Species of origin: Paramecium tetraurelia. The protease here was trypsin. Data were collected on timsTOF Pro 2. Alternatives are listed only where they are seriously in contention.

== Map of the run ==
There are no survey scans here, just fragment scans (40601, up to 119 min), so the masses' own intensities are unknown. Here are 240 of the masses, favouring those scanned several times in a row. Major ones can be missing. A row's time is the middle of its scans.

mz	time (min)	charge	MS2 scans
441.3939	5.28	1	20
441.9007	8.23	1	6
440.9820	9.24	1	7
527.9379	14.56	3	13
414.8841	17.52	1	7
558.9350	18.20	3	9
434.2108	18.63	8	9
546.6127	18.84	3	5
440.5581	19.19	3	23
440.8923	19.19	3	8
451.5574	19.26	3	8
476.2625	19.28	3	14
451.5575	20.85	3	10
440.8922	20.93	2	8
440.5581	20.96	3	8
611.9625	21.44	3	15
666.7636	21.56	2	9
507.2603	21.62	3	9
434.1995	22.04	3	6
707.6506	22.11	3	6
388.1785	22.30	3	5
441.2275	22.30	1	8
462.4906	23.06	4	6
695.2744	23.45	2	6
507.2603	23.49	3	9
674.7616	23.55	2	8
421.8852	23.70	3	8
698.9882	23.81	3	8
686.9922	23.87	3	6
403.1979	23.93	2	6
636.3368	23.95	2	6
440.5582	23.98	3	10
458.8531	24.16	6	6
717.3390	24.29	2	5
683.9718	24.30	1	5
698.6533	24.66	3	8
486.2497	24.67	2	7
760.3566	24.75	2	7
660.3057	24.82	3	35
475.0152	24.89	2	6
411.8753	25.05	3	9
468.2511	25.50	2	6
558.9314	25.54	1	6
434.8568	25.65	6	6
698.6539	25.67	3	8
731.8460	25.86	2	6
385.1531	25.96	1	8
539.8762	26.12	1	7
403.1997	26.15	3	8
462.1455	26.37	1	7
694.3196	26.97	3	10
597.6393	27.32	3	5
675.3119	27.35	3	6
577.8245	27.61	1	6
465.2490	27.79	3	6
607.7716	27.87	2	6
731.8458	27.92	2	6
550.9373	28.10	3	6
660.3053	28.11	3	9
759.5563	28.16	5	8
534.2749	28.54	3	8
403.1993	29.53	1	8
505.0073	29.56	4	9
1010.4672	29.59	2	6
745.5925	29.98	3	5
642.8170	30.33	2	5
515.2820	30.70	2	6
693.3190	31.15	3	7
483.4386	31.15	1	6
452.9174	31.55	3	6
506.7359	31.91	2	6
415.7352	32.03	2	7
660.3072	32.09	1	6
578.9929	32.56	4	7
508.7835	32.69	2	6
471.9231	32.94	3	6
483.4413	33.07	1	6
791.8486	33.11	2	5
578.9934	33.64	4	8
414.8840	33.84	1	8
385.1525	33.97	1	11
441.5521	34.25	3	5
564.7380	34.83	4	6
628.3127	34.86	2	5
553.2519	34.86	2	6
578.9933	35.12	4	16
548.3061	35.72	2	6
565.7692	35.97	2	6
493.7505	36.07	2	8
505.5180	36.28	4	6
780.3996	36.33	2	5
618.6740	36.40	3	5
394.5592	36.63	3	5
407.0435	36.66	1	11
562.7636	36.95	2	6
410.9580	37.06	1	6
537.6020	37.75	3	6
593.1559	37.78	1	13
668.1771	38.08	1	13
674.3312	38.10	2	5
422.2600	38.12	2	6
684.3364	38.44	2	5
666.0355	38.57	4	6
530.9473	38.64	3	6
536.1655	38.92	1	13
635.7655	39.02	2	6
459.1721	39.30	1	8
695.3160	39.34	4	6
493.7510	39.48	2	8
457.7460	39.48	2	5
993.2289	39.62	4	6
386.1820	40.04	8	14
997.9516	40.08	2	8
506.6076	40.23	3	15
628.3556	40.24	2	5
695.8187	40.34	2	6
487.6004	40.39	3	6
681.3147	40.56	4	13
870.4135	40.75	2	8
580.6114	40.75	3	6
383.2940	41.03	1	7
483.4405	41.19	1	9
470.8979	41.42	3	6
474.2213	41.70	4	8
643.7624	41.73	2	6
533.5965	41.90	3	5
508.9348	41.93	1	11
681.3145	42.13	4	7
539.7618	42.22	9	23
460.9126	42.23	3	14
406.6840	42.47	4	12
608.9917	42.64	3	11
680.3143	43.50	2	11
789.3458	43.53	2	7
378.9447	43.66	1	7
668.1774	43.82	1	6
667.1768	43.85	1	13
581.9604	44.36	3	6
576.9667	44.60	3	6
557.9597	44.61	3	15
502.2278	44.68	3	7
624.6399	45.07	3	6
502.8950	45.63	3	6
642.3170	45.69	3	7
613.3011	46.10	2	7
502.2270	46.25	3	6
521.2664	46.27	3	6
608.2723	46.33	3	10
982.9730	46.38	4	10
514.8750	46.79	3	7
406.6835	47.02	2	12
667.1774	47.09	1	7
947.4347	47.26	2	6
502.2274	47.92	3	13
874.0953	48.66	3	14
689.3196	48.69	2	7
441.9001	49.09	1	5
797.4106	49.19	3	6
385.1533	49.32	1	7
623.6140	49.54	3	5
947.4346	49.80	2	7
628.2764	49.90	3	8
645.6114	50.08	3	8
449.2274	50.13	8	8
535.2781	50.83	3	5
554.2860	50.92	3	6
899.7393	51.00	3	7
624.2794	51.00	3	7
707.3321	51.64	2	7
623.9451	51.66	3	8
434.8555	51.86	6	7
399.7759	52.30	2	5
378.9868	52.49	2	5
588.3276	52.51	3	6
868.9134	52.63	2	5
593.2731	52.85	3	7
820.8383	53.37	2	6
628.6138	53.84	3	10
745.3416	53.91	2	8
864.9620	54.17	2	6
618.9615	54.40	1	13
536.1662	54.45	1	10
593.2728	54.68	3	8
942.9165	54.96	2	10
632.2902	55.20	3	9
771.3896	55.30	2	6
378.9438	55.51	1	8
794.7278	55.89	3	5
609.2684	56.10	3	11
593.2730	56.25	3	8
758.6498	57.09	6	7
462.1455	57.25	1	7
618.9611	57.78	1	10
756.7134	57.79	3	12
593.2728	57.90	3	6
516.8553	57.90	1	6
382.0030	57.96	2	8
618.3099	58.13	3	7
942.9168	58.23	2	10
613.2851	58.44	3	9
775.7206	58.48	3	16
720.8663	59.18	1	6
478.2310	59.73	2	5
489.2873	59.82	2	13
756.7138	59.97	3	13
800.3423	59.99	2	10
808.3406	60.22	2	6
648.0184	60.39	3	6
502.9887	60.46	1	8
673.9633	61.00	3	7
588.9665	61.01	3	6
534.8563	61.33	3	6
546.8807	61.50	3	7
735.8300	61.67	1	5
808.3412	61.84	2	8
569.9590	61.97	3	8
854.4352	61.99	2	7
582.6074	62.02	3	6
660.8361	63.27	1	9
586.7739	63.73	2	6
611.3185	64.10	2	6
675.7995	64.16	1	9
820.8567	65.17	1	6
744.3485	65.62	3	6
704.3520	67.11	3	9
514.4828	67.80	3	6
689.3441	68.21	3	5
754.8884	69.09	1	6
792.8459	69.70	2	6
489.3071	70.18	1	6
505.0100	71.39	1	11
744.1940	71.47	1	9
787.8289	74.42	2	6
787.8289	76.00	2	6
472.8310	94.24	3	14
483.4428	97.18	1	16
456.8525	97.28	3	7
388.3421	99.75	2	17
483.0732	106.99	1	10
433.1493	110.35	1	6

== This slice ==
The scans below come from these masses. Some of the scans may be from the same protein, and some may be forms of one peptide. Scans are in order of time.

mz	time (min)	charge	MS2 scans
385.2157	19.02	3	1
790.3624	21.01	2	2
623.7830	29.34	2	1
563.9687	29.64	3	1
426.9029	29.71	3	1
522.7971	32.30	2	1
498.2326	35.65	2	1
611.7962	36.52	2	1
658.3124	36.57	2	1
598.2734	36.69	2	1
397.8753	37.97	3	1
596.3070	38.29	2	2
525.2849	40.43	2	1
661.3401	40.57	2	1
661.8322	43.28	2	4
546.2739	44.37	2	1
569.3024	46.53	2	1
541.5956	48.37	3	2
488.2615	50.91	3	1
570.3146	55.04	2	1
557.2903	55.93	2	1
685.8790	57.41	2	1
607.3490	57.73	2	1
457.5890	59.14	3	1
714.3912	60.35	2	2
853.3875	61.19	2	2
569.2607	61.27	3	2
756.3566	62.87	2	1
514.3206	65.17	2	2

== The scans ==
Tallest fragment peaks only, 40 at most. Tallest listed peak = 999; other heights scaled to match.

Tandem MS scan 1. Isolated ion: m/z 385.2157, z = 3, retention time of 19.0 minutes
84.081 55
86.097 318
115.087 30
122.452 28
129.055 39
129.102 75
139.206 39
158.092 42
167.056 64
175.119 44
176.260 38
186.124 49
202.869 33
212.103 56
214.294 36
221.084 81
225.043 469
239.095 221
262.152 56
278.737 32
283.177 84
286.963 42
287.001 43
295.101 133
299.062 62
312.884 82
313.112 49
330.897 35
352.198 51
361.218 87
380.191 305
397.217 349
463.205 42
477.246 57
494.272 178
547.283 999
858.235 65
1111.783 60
Assignments: 175.119: y1, 262.152: y2, 361.218: y3, 547.283: y5, 186.124: b2, 283.177: b3, 397.217: b4, 494.272: b5, 158.092: y1-NH3, 380.191: b4-NH3, 477.246: b5-NH3, 212.103: int. PN, 84.081: immonium K-NH3, 86.097: immonium L/I
Peptide: GKPNPLGEVSR
How sure: 99%

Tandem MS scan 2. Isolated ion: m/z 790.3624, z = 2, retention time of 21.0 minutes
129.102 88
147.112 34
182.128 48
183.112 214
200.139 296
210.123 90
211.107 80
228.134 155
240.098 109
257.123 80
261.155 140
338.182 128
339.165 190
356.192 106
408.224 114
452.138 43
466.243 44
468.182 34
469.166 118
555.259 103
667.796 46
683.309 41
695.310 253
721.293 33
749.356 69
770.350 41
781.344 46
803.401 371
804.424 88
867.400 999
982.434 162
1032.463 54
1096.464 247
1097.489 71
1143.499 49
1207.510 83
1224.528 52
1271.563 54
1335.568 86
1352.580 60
Assignments: 147.112: y1, 261.155: y2, 408.224: y3, 555.259: y4, 683.309: y5, 770.350: y6, 867.400: y7, 982.434: y8, 1096.464: y9, 1224.528: y10, 1352.580: y11, 228.134: b2, 356.192: b3, 129.102: y1-H2O, 803.401: y7-CH4SO, 1207.510: y10-NH3, 1335.568: y11-NH3, 667.796: y11-H2O++, 210.123: b2-H2O, 211.107: b2-NH3, 338.182: b3-H2O, 339.165: b3-NH3, 466.243: b4-H2O, 695.310: b6-H2O, 200.139: a2, 781.344: p-H2O++, 257.123: int. QQ, 721.293: int. PSQM(+15.99)FN
Peptide: QVQQNDPSQM(+15.99)FNK
How sure: 99%

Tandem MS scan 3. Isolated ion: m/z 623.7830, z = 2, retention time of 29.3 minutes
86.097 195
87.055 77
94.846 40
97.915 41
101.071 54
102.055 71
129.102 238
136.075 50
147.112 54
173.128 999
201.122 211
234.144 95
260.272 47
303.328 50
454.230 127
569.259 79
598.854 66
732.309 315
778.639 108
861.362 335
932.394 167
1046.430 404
Assignments: 147.112: y1, 234.144: y2, 454.230: y4, 569.259: y5, 732.309: y6, 861.362: y7, 932.394: y8, 1046.430: y9, 201.122: b2, 129.102: y1-H2O, 173.128: a2, 86.097: immonium L/I, 87.055: immonium N, 102.055: immonium E, 136.075: immonium Y
Peptide: SLNAEYDGYSK
How sure: 99%

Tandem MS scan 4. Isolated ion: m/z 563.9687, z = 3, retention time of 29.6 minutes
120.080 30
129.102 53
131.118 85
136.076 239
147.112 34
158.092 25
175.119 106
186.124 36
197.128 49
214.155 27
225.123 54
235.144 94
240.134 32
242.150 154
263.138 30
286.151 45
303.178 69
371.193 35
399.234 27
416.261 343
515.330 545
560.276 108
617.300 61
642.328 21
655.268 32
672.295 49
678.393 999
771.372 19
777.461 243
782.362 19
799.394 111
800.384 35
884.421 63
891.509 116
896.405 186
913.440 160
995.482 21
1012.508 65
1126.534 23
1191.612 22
Assignments: 175.119: y1, 303.178: y2, 416.261: y3, 515.330: y4, 678.393: y5, 777.461: y6, 891.509: y7, 1191.612: y10, 242.150: b2, 371.193: b3, 799.394: b7, 913.440: b8, 1012.508: b9, 158.092: y1-NH3, 286.151: y2-NH3, 399.234: y3-NH3, 225.123: b2-NH3, 782.362: b7-NH3, 896.405: b8-NH3, 995.482: b9-NH3, 214.155: a2, 235.144: int. VY-CO, 263.138: int. VY, 136.076: immonium Y
Peptide: LQEKDNANVYVIQR
How sure: 99%

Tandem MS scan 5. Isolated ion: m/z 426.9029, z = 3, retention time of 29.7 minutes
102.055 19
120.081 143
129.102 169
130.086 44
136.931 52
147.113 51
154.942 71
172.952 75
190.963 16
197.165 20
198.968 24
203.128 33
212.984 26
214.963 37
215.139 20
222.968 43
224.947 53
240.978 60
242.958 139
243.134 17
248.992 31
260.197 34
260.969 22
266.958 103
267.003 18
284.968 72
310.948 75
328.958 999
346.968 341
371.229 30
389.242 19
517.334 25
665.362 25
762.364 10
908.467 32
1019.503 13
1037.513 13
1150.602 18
Assignments: 147.113: y1, 260.197: y2, 389.242: y3, 517.334: y4, 908.467: y7, 1037.513: y8, 1150.602: y9, 371.229: b3, 762.364: b6, 1019.503: b8, 129.102: y1-H2O, 130.086: y1-NH3, 102.055: immonium E, 120.081: immonium F
Peptide: KIEDEFKELK
How sure: 90%

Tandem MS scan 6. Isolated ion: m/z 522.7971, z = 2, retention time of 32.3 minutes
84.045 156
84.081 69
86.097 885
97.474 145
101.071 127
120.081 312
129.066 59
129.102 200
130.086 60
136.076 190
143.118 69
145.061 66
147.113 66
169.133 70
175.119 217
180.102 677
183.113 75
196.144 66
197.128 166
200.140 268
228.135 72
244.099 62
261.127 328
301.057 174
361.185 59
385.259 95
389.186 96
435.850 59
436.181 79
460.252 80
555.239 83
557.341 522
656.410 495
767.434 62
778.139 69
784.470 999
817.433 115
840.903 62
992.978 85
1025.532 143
Assignments: 175.119: y1, 385.259: y3, 557.341: y5, 656.410: y6, 784.470: y7, 261.127: b2, 389.186: b3, 767.434: y7-NH3, 197.128: b2-CH4SO, 200.140: int. QV-CO, 228.135: int. QV, 84.045: immonium Q-NH3, 86.097: immonium L/I, 101.071: immonium Q
Peptide: LM(+15.99)QVTAPLR
How sure: 99%

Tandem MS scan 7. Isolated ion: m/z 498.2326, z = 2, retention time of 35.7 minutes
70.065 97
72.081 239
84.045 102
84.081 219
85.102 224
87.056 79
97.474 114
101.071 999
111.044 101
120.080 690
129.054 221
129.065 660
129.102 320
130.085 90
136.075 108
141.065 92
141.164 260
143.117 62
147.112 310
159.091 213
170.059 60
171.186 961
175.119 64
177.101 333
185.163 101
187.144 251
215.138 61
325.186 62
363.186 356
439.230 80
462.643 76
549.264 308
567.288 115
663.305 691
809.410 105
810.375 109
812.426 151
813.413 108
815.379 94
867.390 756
Assignments: 147.112: y1, 363.186: y3, 549.264: y4, 663.305: y5, 810.375: y6, 867.390: y7, 129.065: b2, 129.102: y1-H2O, 130.085: y1-NH3, 101.071: a2, 84.045: immonium E-H2O, 84.081: immonium K-NH3, 87.056: immonium N, 120.080: immonium F, 159.091: immonium W
Peptide: GAGFNWSEK
How sure: 99%

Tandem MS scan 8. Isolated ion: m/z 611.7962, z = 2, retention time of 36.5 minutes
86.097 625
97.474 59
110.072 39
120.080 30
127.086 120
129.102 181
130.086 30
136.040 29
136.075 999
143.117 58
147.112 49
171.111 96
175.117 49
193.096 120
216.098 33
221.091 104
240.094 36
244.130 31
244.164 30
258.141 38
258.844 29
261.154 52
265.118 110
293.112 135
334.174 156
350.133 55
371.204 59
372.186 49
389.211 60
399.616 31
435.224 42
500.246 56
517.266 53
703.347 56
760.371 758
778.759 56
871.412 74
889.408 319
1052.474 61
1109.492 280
Assignments: 147.112: y1, 261.154: y2, 389.211: y3, 517.266: y4, 703.347: y5, 760.371: y6, 889.408: y7, 1052.474: y8, 1109.492: y9, 171.111: b2, 334.174: b3, 129.102: y1-H2O, 130.086: y1-NH3, 244.130: y2-NH3, 371.204: y3-H2O, 372.186: y3-NH3, 500.246: y4-NH3, 143.117: a2, 193.096: int. GY-CO, 221.091: int. GY, 265.118: int. YE-CO, 293.112: int. YE, 350.133: int. GYE, 86.097: immonium L/I, 136.075: immonium Y
Peptide: LGYEGWQQNK
How sure: 99%

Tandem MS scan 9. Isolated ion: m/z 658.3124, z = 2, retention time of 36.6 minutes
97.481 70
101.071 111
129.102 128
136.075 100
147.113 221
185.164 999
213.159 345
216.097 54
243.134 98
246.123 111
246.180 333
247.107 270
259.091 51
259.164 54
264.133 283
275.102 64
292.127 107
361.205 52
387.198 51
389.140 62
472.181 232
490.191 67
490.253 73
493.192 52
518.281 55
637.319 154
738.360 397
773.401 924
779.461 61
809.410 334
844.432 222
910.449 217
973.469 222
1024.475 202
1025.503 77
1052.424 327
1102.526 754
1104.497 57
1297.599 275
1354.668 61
Assignments: 147.113: y1, 246.180: y2, 361.205: y3, 490.253: y4, 637.319: y5, 738.360: y6, 809.410: y7, 910.449: y8, 1024.475: y9, 292.127: b2, 129.102: y1-H2O, 275.102: b2-NH3, 389.140: b3-NH3, 490.191: b4-NH3, 1052.424: b9-H2O, 101.071: a1, 264.133: a2, 493.192: int. TFED, 136.075: immonium Y
Peptide: QYNTATFEDVK
How sure: 99%
Likely interfering peptide: VIEEAPSALEEK, charge 2, m/z 657.84; its peaks: 213.159: b2, 518.281: y4, 773.401: y7, 844.432: y8, 1102.526: y10

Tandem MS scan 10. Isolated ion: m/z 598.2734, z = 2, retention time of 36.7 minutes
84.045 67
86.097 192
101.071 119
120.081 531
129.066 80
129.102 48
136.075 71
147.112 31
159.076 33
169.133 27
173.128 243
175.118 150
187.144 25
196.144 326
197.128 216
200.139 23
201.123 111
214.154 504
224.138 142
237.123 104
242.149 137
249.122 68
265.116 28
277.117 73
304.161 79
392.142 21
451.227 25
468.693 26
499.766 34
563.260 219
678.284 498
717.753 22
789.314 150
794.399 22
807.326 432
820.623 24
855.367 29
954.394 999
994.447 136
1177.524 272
Assignments: 175.118: y1, 304.161: y2, 563.260: y4, 678.284: y5, 807.326: y6, 954.394: y7, 242.149: b2, 789.314: y6-H2O, 468.693: y7-H2O++, 224.138: b2-H2O, 101.071: a1, 214.154: a2, 249.122: int. FE-CO, 277.117: int. FE, 392.142: int. FED, 84.045: immonium E-H2O, 86.097: immonium L/I, 120.081: immonium F
Peptide: QIFEDC(+57.02)VER
How sure: 99%

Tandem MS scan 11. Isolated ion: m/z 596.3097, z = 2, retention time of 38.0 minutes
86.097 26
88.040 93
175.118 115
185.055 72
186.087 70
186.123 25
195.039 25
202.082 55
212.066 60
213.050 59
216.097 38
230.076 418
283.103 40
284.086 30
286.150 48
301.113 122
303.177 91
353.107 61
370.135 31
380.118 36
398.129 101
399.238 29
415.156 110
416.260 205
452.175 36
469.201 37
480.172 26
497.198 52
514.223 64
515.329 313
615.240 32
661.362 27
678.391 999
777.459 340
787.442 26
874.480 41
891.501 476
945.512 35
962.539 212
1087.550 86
Compared with scan 4, this peptide measures about 498.28 Da lighter. Shared peaks include that scan's y1, y2, y3, y4, y5, y6 and y7. Moved by the same mass: that scan's b7 to 301.113 (b3 here), b8 to 415.156 (b4 here), b9 to 514.223 (b5 here).
Assignments: 175.118: y1, 303.177: y2, 416.260: y3, 515.329: y4, 678.391: y5, 777.459: y6, 891.501: y7, 962.539: y8, 230.076: b2, 301.113: b3, 415.156: b4, 514.223: b5, 286.150: y2-NH3, 399.238: y3-NH3, 661.362: y5-NH3, 874.480: y7-NH3, 945.512: y8-NH3, 212.066: b2-H2O, 213.050: b2-NH3, 283.103: b3-H2O, 284.086: b3-NH3, 398.129: b4-NH3, 497.198: b5-NH3, 88.040: a1, 202.082: a2, 186.087: int. NA, 86.097: immonium L/I
Peptide: DNANVYVIQR
How sure: 99%

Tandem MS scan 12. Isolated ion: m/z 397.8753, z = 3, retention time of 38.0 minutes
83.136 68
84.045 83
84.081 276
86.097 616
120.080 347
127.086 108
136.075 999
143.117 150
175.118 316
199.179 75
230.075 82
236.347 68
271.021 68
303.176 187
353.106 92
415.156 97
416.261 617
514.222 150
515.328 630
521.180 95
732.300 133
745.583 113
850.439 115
The same neutral mass as scan 11, in a different charge state and at about the same time. Recurring here: scan 11's b2, b4, b5, y1, y2, y3 and y4.
Assignments: 175.118: y1, 303.176: y2, 416.261: y3, 515.328: y4, 230.075: b2, 415.156: b4, 514.222: b5, 84.045: immonium Q-NH3, 86.097: immonium L/I, 136.075: immonium Y
Peptide: DNANVYVIQR
How sure: 99%

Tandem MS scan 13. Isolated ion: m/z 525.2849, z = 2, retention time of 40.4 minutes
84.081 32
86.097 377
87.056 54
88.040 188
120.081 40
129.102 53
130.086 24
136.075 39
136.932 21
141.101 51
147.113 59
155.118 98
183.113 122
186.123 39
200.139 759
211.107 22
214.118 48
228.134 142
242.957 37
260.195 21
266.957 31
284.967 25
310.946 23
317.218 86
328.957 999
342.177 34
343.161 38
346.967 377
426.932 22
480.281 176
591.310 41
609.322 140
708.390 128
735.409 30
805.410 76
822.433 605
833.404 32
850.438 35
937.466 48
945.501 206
Assignments: 147.113: y1, 260.195: y2, 317.218: y3, 480.281: y4, 609.322: y5, 708.390: y6, 822.433: y7, 228.134: b2, 342.177: b3, 129.102: y1-H2O, 130.086: y1-NH3, 591.310: y5-H2O, 805.410: y7-NH3, 211.107: b2-NH3, 87.056: a1, 200.139: a2, 186.123: int. NV-CO, 214.118: int. NV, 343.161: int. NVE, 84.081: immonium K-NH3, 86.097: immonium L/I, 136.075: immonium Y
Peptide: NINVEYGLK
How sure: 99%

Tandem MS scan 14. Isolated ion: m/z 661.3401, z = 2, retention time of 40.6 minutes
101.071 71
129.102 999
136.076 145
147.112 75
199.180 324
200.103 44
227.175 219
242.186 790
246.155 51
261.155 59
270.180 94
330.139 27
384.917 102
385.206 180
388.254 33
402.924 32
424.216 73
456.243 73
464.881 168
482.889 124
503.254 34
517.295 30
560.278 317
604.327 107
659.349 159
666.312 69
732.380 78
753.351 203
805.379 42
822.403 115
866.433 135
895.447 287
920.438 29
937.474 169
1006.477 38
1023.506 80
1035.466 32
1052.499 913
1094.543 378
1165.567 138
Assignments: 147.112: y1, 261.155: y2, 424.216: y3, 666.312: y5, 753.351: y6, 866.433: y7, 937.474: y8, 1052.499: y9, 1165.567: y10, 270.180: b2, 385.206: b3, 456.243: b4, 920.438: y8-NH3, 1035.466: y9-NH3, 129.102: a1, 242.186: a2, 330.139: int. SNQ, 101.071: immonium Q, 136.076: immonium Y
Peptide: (+57.02)-VIDALSNQYNK
How sure: 85%

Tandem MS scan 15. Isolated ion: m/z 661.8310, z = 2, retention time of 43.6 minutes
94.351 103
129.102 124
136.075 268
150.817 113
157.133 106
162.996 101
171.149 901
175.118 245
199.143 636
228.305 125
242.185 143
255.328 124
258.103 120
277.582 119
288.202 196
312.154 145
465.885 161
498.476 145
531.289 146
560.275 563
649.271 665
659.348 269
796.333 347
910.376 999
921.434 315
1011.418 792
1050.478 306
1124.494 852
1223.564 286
Assignments: 175.118: y1, 649.271: y5, 796.333: y6, 910.376: y7, 1011.418: y8, 1124.494: y9, 1223.564: y10, 199.143: b2, 171.149: a2
Peptide: VVLTNFAC(+57.02)ENR
How sure: 99%

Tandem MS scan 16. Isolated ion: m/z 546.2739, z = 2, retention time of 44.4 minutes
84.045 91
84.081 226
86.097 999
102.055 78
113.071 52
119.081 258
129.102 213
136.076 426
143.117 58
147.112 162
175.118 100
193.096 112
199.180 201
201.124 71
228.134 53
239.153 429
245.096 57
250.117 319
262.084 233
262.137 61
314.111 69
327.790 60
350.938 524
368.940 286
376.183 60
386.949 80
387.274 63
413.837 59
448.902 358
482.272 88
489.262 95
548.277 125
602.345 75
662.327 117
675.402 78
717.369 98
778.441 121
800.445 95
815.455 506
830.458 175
Assignments: 147.112: y1, 262.137: y2, 376.183: y3, 489.262: y4, 602.345: y5, 717.369: y6, 830.458: y7, 262.084: b2, 129.102: y1-H2O, 84.081: immonium K-NH3, 86.097: immonium L/I
Peptide: TC(+57.02)IDILNDK
How sure: 99%

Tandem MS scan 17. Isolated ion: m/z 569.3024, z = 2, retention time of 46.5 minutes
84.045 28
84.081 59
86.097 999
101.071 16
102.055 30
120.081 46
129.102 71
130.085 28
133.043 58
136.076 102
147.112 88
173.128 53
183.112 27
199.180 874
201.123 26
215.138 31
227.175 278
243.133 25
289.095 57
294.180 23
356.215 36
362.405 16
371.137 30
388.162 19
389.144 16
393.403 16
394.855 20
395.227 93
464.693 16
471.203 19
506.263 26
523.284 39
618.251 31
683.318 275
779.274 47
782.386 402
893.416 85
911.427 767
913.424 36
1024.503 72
Assignments: 147.112: y1, 294.180: y2, 395.227: y3, 523.284: y4, 683.318: y5, 782.386: y6, 911.427: y7, 1024.503: y8, 227.175: b2, 356.215: b3, 129.102: y1-H2O, 130.085: y1-NH3, 506.263: y4-NH3, 893.416: y7-H2O, 199.180: a2, 215.138: int. LE-CO, 243.133: int. LE, 289.095: int. C(+57.02)Q, 371.137: int. EVC(+57.02)-H2O, 388.162: int. VC(+57.02)Q, 389.144: int. EVC(+57.02), 84.045: immonium E-H2O, 84.081: immonium K-NH3, 86.097: immonium L/I, 101.071: immonium Q, 102.055: immonium E, 120.081: immonium F, 133.043: immonium C(cam)
Peptide: LLEVC(+57.02)QTFK
How sure: 99%

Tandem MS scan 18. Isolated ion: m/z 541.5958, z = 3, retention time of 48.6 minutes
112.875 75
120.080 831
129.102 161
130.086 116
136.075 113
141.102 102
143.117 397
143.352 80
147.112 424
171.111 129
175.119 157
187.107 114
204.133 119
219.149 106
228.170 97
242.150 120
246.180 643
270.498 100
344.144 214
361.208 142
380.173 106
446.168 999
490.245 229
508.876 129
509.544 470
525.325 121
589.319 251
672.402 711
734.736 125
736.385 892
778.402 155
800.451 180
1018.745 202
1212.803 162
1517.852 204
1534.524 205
Assignments: 147.112: y1, 246.180: y2, 361.208: y3, 490.245: y4, 589.319: y5, 736.385: y6, 129.102: y1-H2O, 130.086: y1-NH3, 228.170: y2-H2O, 141.102: a2, 344.144: int. VED, 120.080: immonium F
Peptide: APLM(+15.99)DNTQFVEDVK
How sure: 90%

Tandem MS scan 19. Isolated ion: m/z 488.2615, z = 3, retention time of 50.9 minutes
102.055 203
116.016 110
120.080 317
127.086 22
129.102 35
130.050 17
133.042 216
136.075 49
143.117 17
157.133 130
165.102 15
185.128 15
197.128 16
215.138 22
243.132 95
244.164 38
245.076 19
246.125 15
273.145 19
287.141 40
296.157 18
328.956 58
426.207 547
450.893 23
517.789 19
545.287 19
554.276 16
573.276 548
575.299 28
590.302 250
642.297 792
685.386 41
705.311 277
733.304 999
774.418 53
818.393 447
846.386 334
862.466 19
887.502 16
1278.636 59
Assignments: 244.164: y2, 774.418: y6, 887.502: y7, 517.789: y8++, 575.299: y9++, 1278.636: y10, 185.128: b2, 129.102: y1-H2O, 296.157: b3-H2O, 157.133: a2, 102.055: immonium E, 120.080: immonium F, 136.075: immonium Y
Peptide: ALEDFLYRPNPK
How sure: 90%

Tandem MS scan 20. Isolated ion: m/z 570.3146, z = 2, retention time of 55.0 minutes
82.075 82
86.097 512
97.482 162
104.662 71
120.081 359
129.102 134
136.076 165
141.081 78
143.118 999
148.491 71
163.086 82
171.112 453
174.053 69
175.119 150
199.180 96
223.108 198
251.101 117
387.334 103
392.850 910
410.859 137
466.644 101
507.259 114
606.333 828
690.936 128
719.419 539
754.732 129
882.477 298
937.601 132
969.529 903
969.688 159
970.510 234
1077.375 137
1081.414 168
Assignments: 175.119: y1, 507.259: y4, 606.333: y5, 719.419: y6, 882.477: y7, 969.529: y8, 171.112: b2, 143.118: a2, 223.108: int. SY-CO, 251.101: int. SY, 86.097: immonium L/I, 120.081: immonium F, 136.076: immonium Y
Peptide: AVSYIVNFAR
How sure: 99%

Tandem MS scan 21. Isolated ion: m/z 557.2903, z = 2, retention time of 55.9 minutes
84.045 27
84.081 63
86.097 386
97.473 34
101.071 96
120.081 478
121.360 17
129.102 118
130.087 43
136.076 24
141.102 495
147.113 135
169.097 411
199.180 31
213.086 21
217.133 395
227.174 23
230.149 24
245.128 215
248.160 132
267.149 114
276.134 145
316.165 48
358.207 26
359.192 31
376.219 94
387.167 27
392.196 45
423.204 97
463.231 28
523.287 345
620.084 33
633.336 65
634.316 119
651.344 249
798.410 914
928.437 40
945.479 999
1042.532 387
Assignments: 147.113: y1, 248.160: y2, 376.219: y3, 523.287: y4, 651.344: y5, 798.410: y6, 945.479: y7, 1042.532: y8, 169.097: b2, 316.165: b3, 463.231: b4, 129.102: y1-H2O, 130.087: y1-NH3, 230.149: y2-H2O, 358.207: y3-H2O, 359.192: y3-NH3, 633.336: y5-H2O, 634.316: y5-NH3, 141.102: a2, 217.133: int. PF-CO, 245.128: int. PF, 276.134: int. FQ, 392.196: int. PFF, 423.204: int. FFQ, 84.045: immonium Q-NH3, 84.081: immonium K-NH3, 101.071: immonium Q, 120.081: immonium F
Peptide: APFFQFQTK
How sure: 99%

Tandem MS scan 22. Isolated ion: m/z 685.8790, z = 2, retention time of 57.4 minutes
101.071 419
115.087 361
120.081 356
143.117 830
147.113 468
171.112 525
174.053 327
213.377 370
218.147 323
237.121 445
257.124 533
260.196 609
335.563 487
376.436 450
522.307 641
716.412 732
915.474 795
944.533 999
Assignments: 147.113: y1, 260.196: y2, 716.412: y6, 944.533: y8, 171.112: b2, 143.117: a2, 257.124: int. QQ, 101.071: immonium Q
Peptide: AVQQDIEDVIIK
How sure: 90%

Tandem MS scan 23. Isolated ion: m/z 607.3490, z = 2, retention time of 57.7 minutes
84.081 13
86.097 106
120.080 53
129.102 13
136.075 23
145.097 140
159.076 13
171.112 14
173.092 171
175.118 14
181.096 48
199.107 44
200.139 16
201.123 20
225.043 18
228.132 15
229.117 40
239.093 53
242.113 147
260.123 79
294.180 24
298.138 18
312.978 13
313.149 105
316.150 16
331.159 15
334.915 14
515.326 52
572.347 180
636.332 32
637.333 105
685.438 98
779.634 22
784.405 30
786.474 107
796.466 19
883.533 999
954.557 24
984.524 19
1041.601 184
Assignments: 175.118: y1, 515.326: y5, 572.347: y6, 685.438: y7, 786.474: y8, 883.533: y9, 954.557: y10, 1041.601: y11, 173.092: b2, 260.123: b3, 331.159: b4, 242.113: b3-H2O, 313.149: b4-H2O, 145.097: a2, 159.076: int. AS, 171.112: int. LG, 181.096: int. PT-H2O, 199.107: int. PT, 228.132: int. LGG, 86.097: immonium L/I
Peptide: TASAPTLGGLLGR
How sure: 99%

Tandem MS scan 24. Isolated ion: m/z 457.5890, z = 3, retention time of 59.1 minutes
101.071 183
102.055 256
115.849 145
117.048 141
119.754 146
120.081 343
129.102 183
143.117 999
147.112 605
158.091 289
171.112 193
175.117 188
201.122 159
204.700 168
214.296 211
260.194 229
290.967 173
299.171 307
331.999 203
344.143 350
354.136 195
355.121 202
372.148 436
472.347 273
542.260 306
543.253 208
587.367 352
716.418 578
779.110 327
Same neutral mass as scan 22, in a different charge state, but 2 min later. The peaks in common include scan 22's b2, y1, y2 and y6.
Assignments: 147.112: y1, 260.194: y2, 472.347: y4, 587.367: y5, 716.418: y6, 171.112: b2, 299.171: b3, 542.260: b5, 129.102: y1-H2O, 143.117: a2, 344.143: int. EDV, 372.148: int. QQD, 101.071: immonium Q, 102.055: immonium E
Peptide: AVQQDIEDVIIK
How sure: 99%

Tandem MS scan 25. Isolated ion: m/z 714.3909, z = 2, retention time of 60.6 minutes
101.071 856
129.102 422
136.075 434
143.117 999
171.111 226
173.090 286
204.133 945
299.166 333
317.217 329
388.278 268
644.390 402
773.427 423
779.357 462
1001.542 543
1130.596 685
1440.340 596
Assignments: no assignments
Peptide: unknown

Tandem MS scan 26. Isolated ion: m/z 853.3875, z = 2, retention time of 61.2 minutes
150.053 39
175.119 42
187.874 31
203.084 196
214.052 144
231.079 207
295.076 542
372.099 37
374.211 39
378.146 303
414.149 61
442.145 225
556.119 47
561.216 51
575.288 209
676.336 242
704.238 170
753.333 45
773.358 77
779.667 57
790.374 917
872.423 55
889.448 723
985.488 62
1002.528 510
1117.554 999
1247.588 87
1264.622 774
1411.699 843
Assignments: 175.119: y1, 374.211: y3, 575.288: y5, 676.336: y6, 790.374: y7, 889.448: y8, 1002.528: y9, 1117.554: y10, 1264.622: y11, 1411.699: y12, 295.076: b2, 442.145: b3, 704.238: b5, 773.358: y7-NH3, 872.423: y8-NH3, 985.488: y9-NH3, 1247.588: y11-NH3, 231.079: b2-CH4SO, 378.146: b3-CH4SO, 414.149: a3
Peptide: M(+15.99)M(+15.99)FFDLVNTSNQAR
How sure: 99%

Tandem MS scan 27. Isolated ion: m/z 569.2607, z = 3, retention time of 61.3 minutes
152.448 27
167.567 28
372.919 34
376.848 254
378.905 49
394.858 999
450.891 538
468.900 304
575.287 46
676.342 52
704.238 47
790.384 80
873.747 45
The same neutral mass as scan 26, at another charge and at about the same time. Recurring here: that scan's b5, y5, y6 and y7.
Assignments: 575.287: y5, 676.342: y6, 790.384: y7, 704.238: b5
Peptide: M(+15.99)M(+15.99)FFDLVNTSNQAR
How sure: 90%

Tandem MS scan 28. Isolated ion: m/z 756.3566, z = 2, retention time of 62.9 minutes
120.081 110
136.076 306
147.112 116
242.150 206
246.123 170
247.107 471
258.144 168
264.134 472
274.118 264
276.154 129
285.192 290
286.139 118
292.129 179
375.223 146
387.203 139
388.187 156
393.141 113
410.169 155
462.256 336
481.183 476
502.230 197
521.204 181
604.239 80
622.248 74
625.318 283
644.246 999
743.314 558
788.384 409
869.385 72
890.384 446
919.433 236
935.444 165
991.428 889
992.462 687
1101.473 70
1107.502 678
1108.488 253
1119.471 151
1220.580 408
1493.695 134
Assignments: 147.112: y1, 276.154: y2, 375.223: y3, 462.256: y4, 625.318: y5, 788.384: y6, 935.444: y7, 992.462: y8, 1107.502: y9, 1220.580: y10, 292.129: b2, 258.144: y2-H2O, 274.118: b2-H2O, 387.203: b3-H2O, 388.187: b3-NH3, 502.230: b4-H2O, 869.385: b7-H2O, 1119.471: b9-H2O, 264.134: a2, 286.139: int. LDG, 120.081: immonium F, 136.076: immonium Y
Peptide: QYLDGFYYSVEK
How sure: 99%

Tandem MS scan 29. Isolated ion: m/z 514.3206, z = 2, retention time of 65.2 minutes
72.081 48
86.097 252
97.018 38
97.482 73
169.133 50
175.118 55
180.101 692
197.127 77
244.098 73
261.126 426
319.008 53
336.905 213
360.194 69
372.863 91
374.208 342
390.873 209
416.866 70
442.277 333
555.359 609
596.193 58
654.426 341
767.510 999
Assignments: 175.118: y1, 442.277: y4, 555.359: y5, 654.426: y6, 767.510: y7, 261.126: b2, 374.208: b3, 197.127: b2-CH4SO, 360.194: int. M(+15.99)LV, 72.081: immonium V, 86.097: immonium L/I
Peptide: LM(+15.99)LVLGPLR
How sure: 99%

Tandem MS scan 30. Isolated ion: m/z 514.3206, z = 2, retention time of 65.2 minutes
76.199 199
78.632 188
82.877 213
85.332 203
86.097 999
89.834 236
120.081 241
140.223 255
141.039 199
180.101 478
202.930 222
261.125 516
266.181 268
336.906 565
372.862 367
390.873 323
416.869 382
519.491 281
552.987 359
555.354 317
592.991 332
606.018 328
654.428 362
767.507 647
The same precursor as scan 29 and at about the same time. Recurring here: scan 29's b2, y5, y6 and y7.
Assignments: 555.354: y5, 654.428: y6, 767.507: y7, 261.125: b2, 86.097: immonium L/I
Peptide: LM(+15.99)LVLGPLR
How sure: 90%

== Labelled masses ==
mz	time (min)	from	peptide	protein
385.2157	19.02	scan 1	GKPNPLGEVSR	60S ribosomal protein L31 (A0DTB2)
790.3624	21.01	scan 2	QVQQNDPSQM(+15.99)FNK	Uncharacterized protein (A0BDY7)
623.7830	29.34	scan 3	SLNAEYDGYSK	FAD/NAD(P)-binding domain-containing protein (A0BR74)
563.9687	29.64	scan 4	LQEKDNANVYVIQR	Uncharacterized protein (A0BDY7)
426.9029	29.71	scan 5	KIEDEFKELK	Uncharacterized protein (A0BDY7)
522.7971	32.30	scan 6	LM(+15.99)QVTAPLR	Uncharacterized protein (A0DJN5)
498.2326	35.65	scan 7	GAGFNWSEK	Chromosome undetermined scaffold_14, whole genome shotgun sequence (A0C010)
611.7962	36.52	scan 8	LGYEGWQQNK	Uncharacterized protein (A0BDY7)
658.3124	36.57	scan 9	QYNTATFEDVK	FAD/NAD(P)-binding domain-containing protein (A0BR74)
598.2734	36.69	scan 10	QIFEDC(+57.02)VER	Uncharacterized protein (A0DJN5)
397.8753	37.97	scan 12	DNANVYVIQR	Uncharacterized protein (A0BDY7)
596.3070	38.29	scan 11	DNANVYVIQR	Uncharacterized protein (A0BDY7)
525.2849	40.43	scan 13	NINVEYGLK	FAD/NAD(P)-binding domain-containing protein (A0BR74)
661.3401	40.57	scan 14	(+57.02)-VIDALSNQYNK	Uncharacterized protein (A0BDY7)
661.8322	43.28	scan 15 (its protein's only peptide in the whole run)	VVLTNFAC(+57.02)ENR	Peptidase S59 domain-containing protein (A0E2G0) (rests on one peptide)
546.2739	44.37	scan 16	TC(+57.02)IDILNDK	UBC core domain-containing protein (A0CCE4)
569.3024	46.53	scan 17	LLEVC(+57.02)QTFK	Uncharacterized protein (A0BDY7)
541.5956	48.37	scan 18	APLM(+15.99)DNTQFVEDVK	Uncharacterized protein (A0BDY7)
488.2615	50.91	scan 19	ALEDFLYRPNPK	UBC core domain-containing protein (A0CCE4)
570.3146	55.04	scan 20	AVSYIVNFAR	60S ribosomal protein L31 (A0DTB2)
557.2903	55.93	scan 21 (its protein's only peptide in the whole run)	APFFQFQTK	UBC core domain-containing protein (A0D0D9) (rests on one peptide)
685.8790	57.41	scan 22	AVQQDIEDVIIK	Uncharacterized protein (A0BDY7)
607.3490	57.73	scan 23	TASAPTLGGLLGR	Chromosome undetermined scaffold_14, whole genome shotgun sequence (A0C010)
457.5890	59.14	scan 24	AVQQDIEDVIIK	Uncharacterized protein (A0BDY7)
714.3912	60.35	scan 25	unknown	-
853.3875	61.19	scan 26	M(+15.99)M(+15.99)FFDLVNTSNQAR	Uncharacterized protein (A0BDY7)
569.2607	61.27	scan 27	M(+15.99)M(+15.99)FFDLVNTSNQAR	Uncharacterized protein (A0BDY7)
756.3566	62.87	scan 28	QYLDGFYYSVEK	Uncharacterized protein (A0BDY7)
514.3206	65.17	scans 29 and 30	LM(+15.99)LVLGPLR	Uncharacterized protein (A0BDY7)

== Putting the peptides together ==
- Scans 1 and 20: 2 peptides of 60S ribosomal protein L31 (GSPATT00019972001, A0DTB2). These scans cover residues 259-269 and 291-300 of its 371 residues.
- Scans 2, 4, 5, 8, 11, 12, 14, 17, 18, 22, 24, 26, 27, 28, 29 and 30: 12 peptides of Uncharacterized protein (GSPATT00027785001, A0BDY7). These scans cover residues 69-77, 109-120, 186-194, 203-216, 260-269, 302-315, 389-398, 483-494, 505-531 and 593-603 of its 612 residues.
- Scans 3, 9 and 13: 3 peptides of FAD/NAD(P)-binding domain-containing protein (GSPATT00031271001, A0BR74). These scans cover residues 255-263, 270-280 and 368-378 of its 473 residues.
- Scans 6 and 10: 2 peptides of Uncharacterized protein (GSPATT00017596001, A0DJN5). These scans cover residues 178-186 and 486-494 of its 629 residues.
- Scans 7 and 23: 2 peptides of Chromosome undetermined scaffold_14, whole genome shotgun sequence (GSPATT00005980001, A0C010). These scans cover residues 42-54 and 69-77 of its 116 residues.
- Scans 16 and 19: 2 peptides of UBC core domain-containing protein (GSPATT00037246001, A0CCE4). These scans cover residues 100-108 and 123-134 of its 175 residues.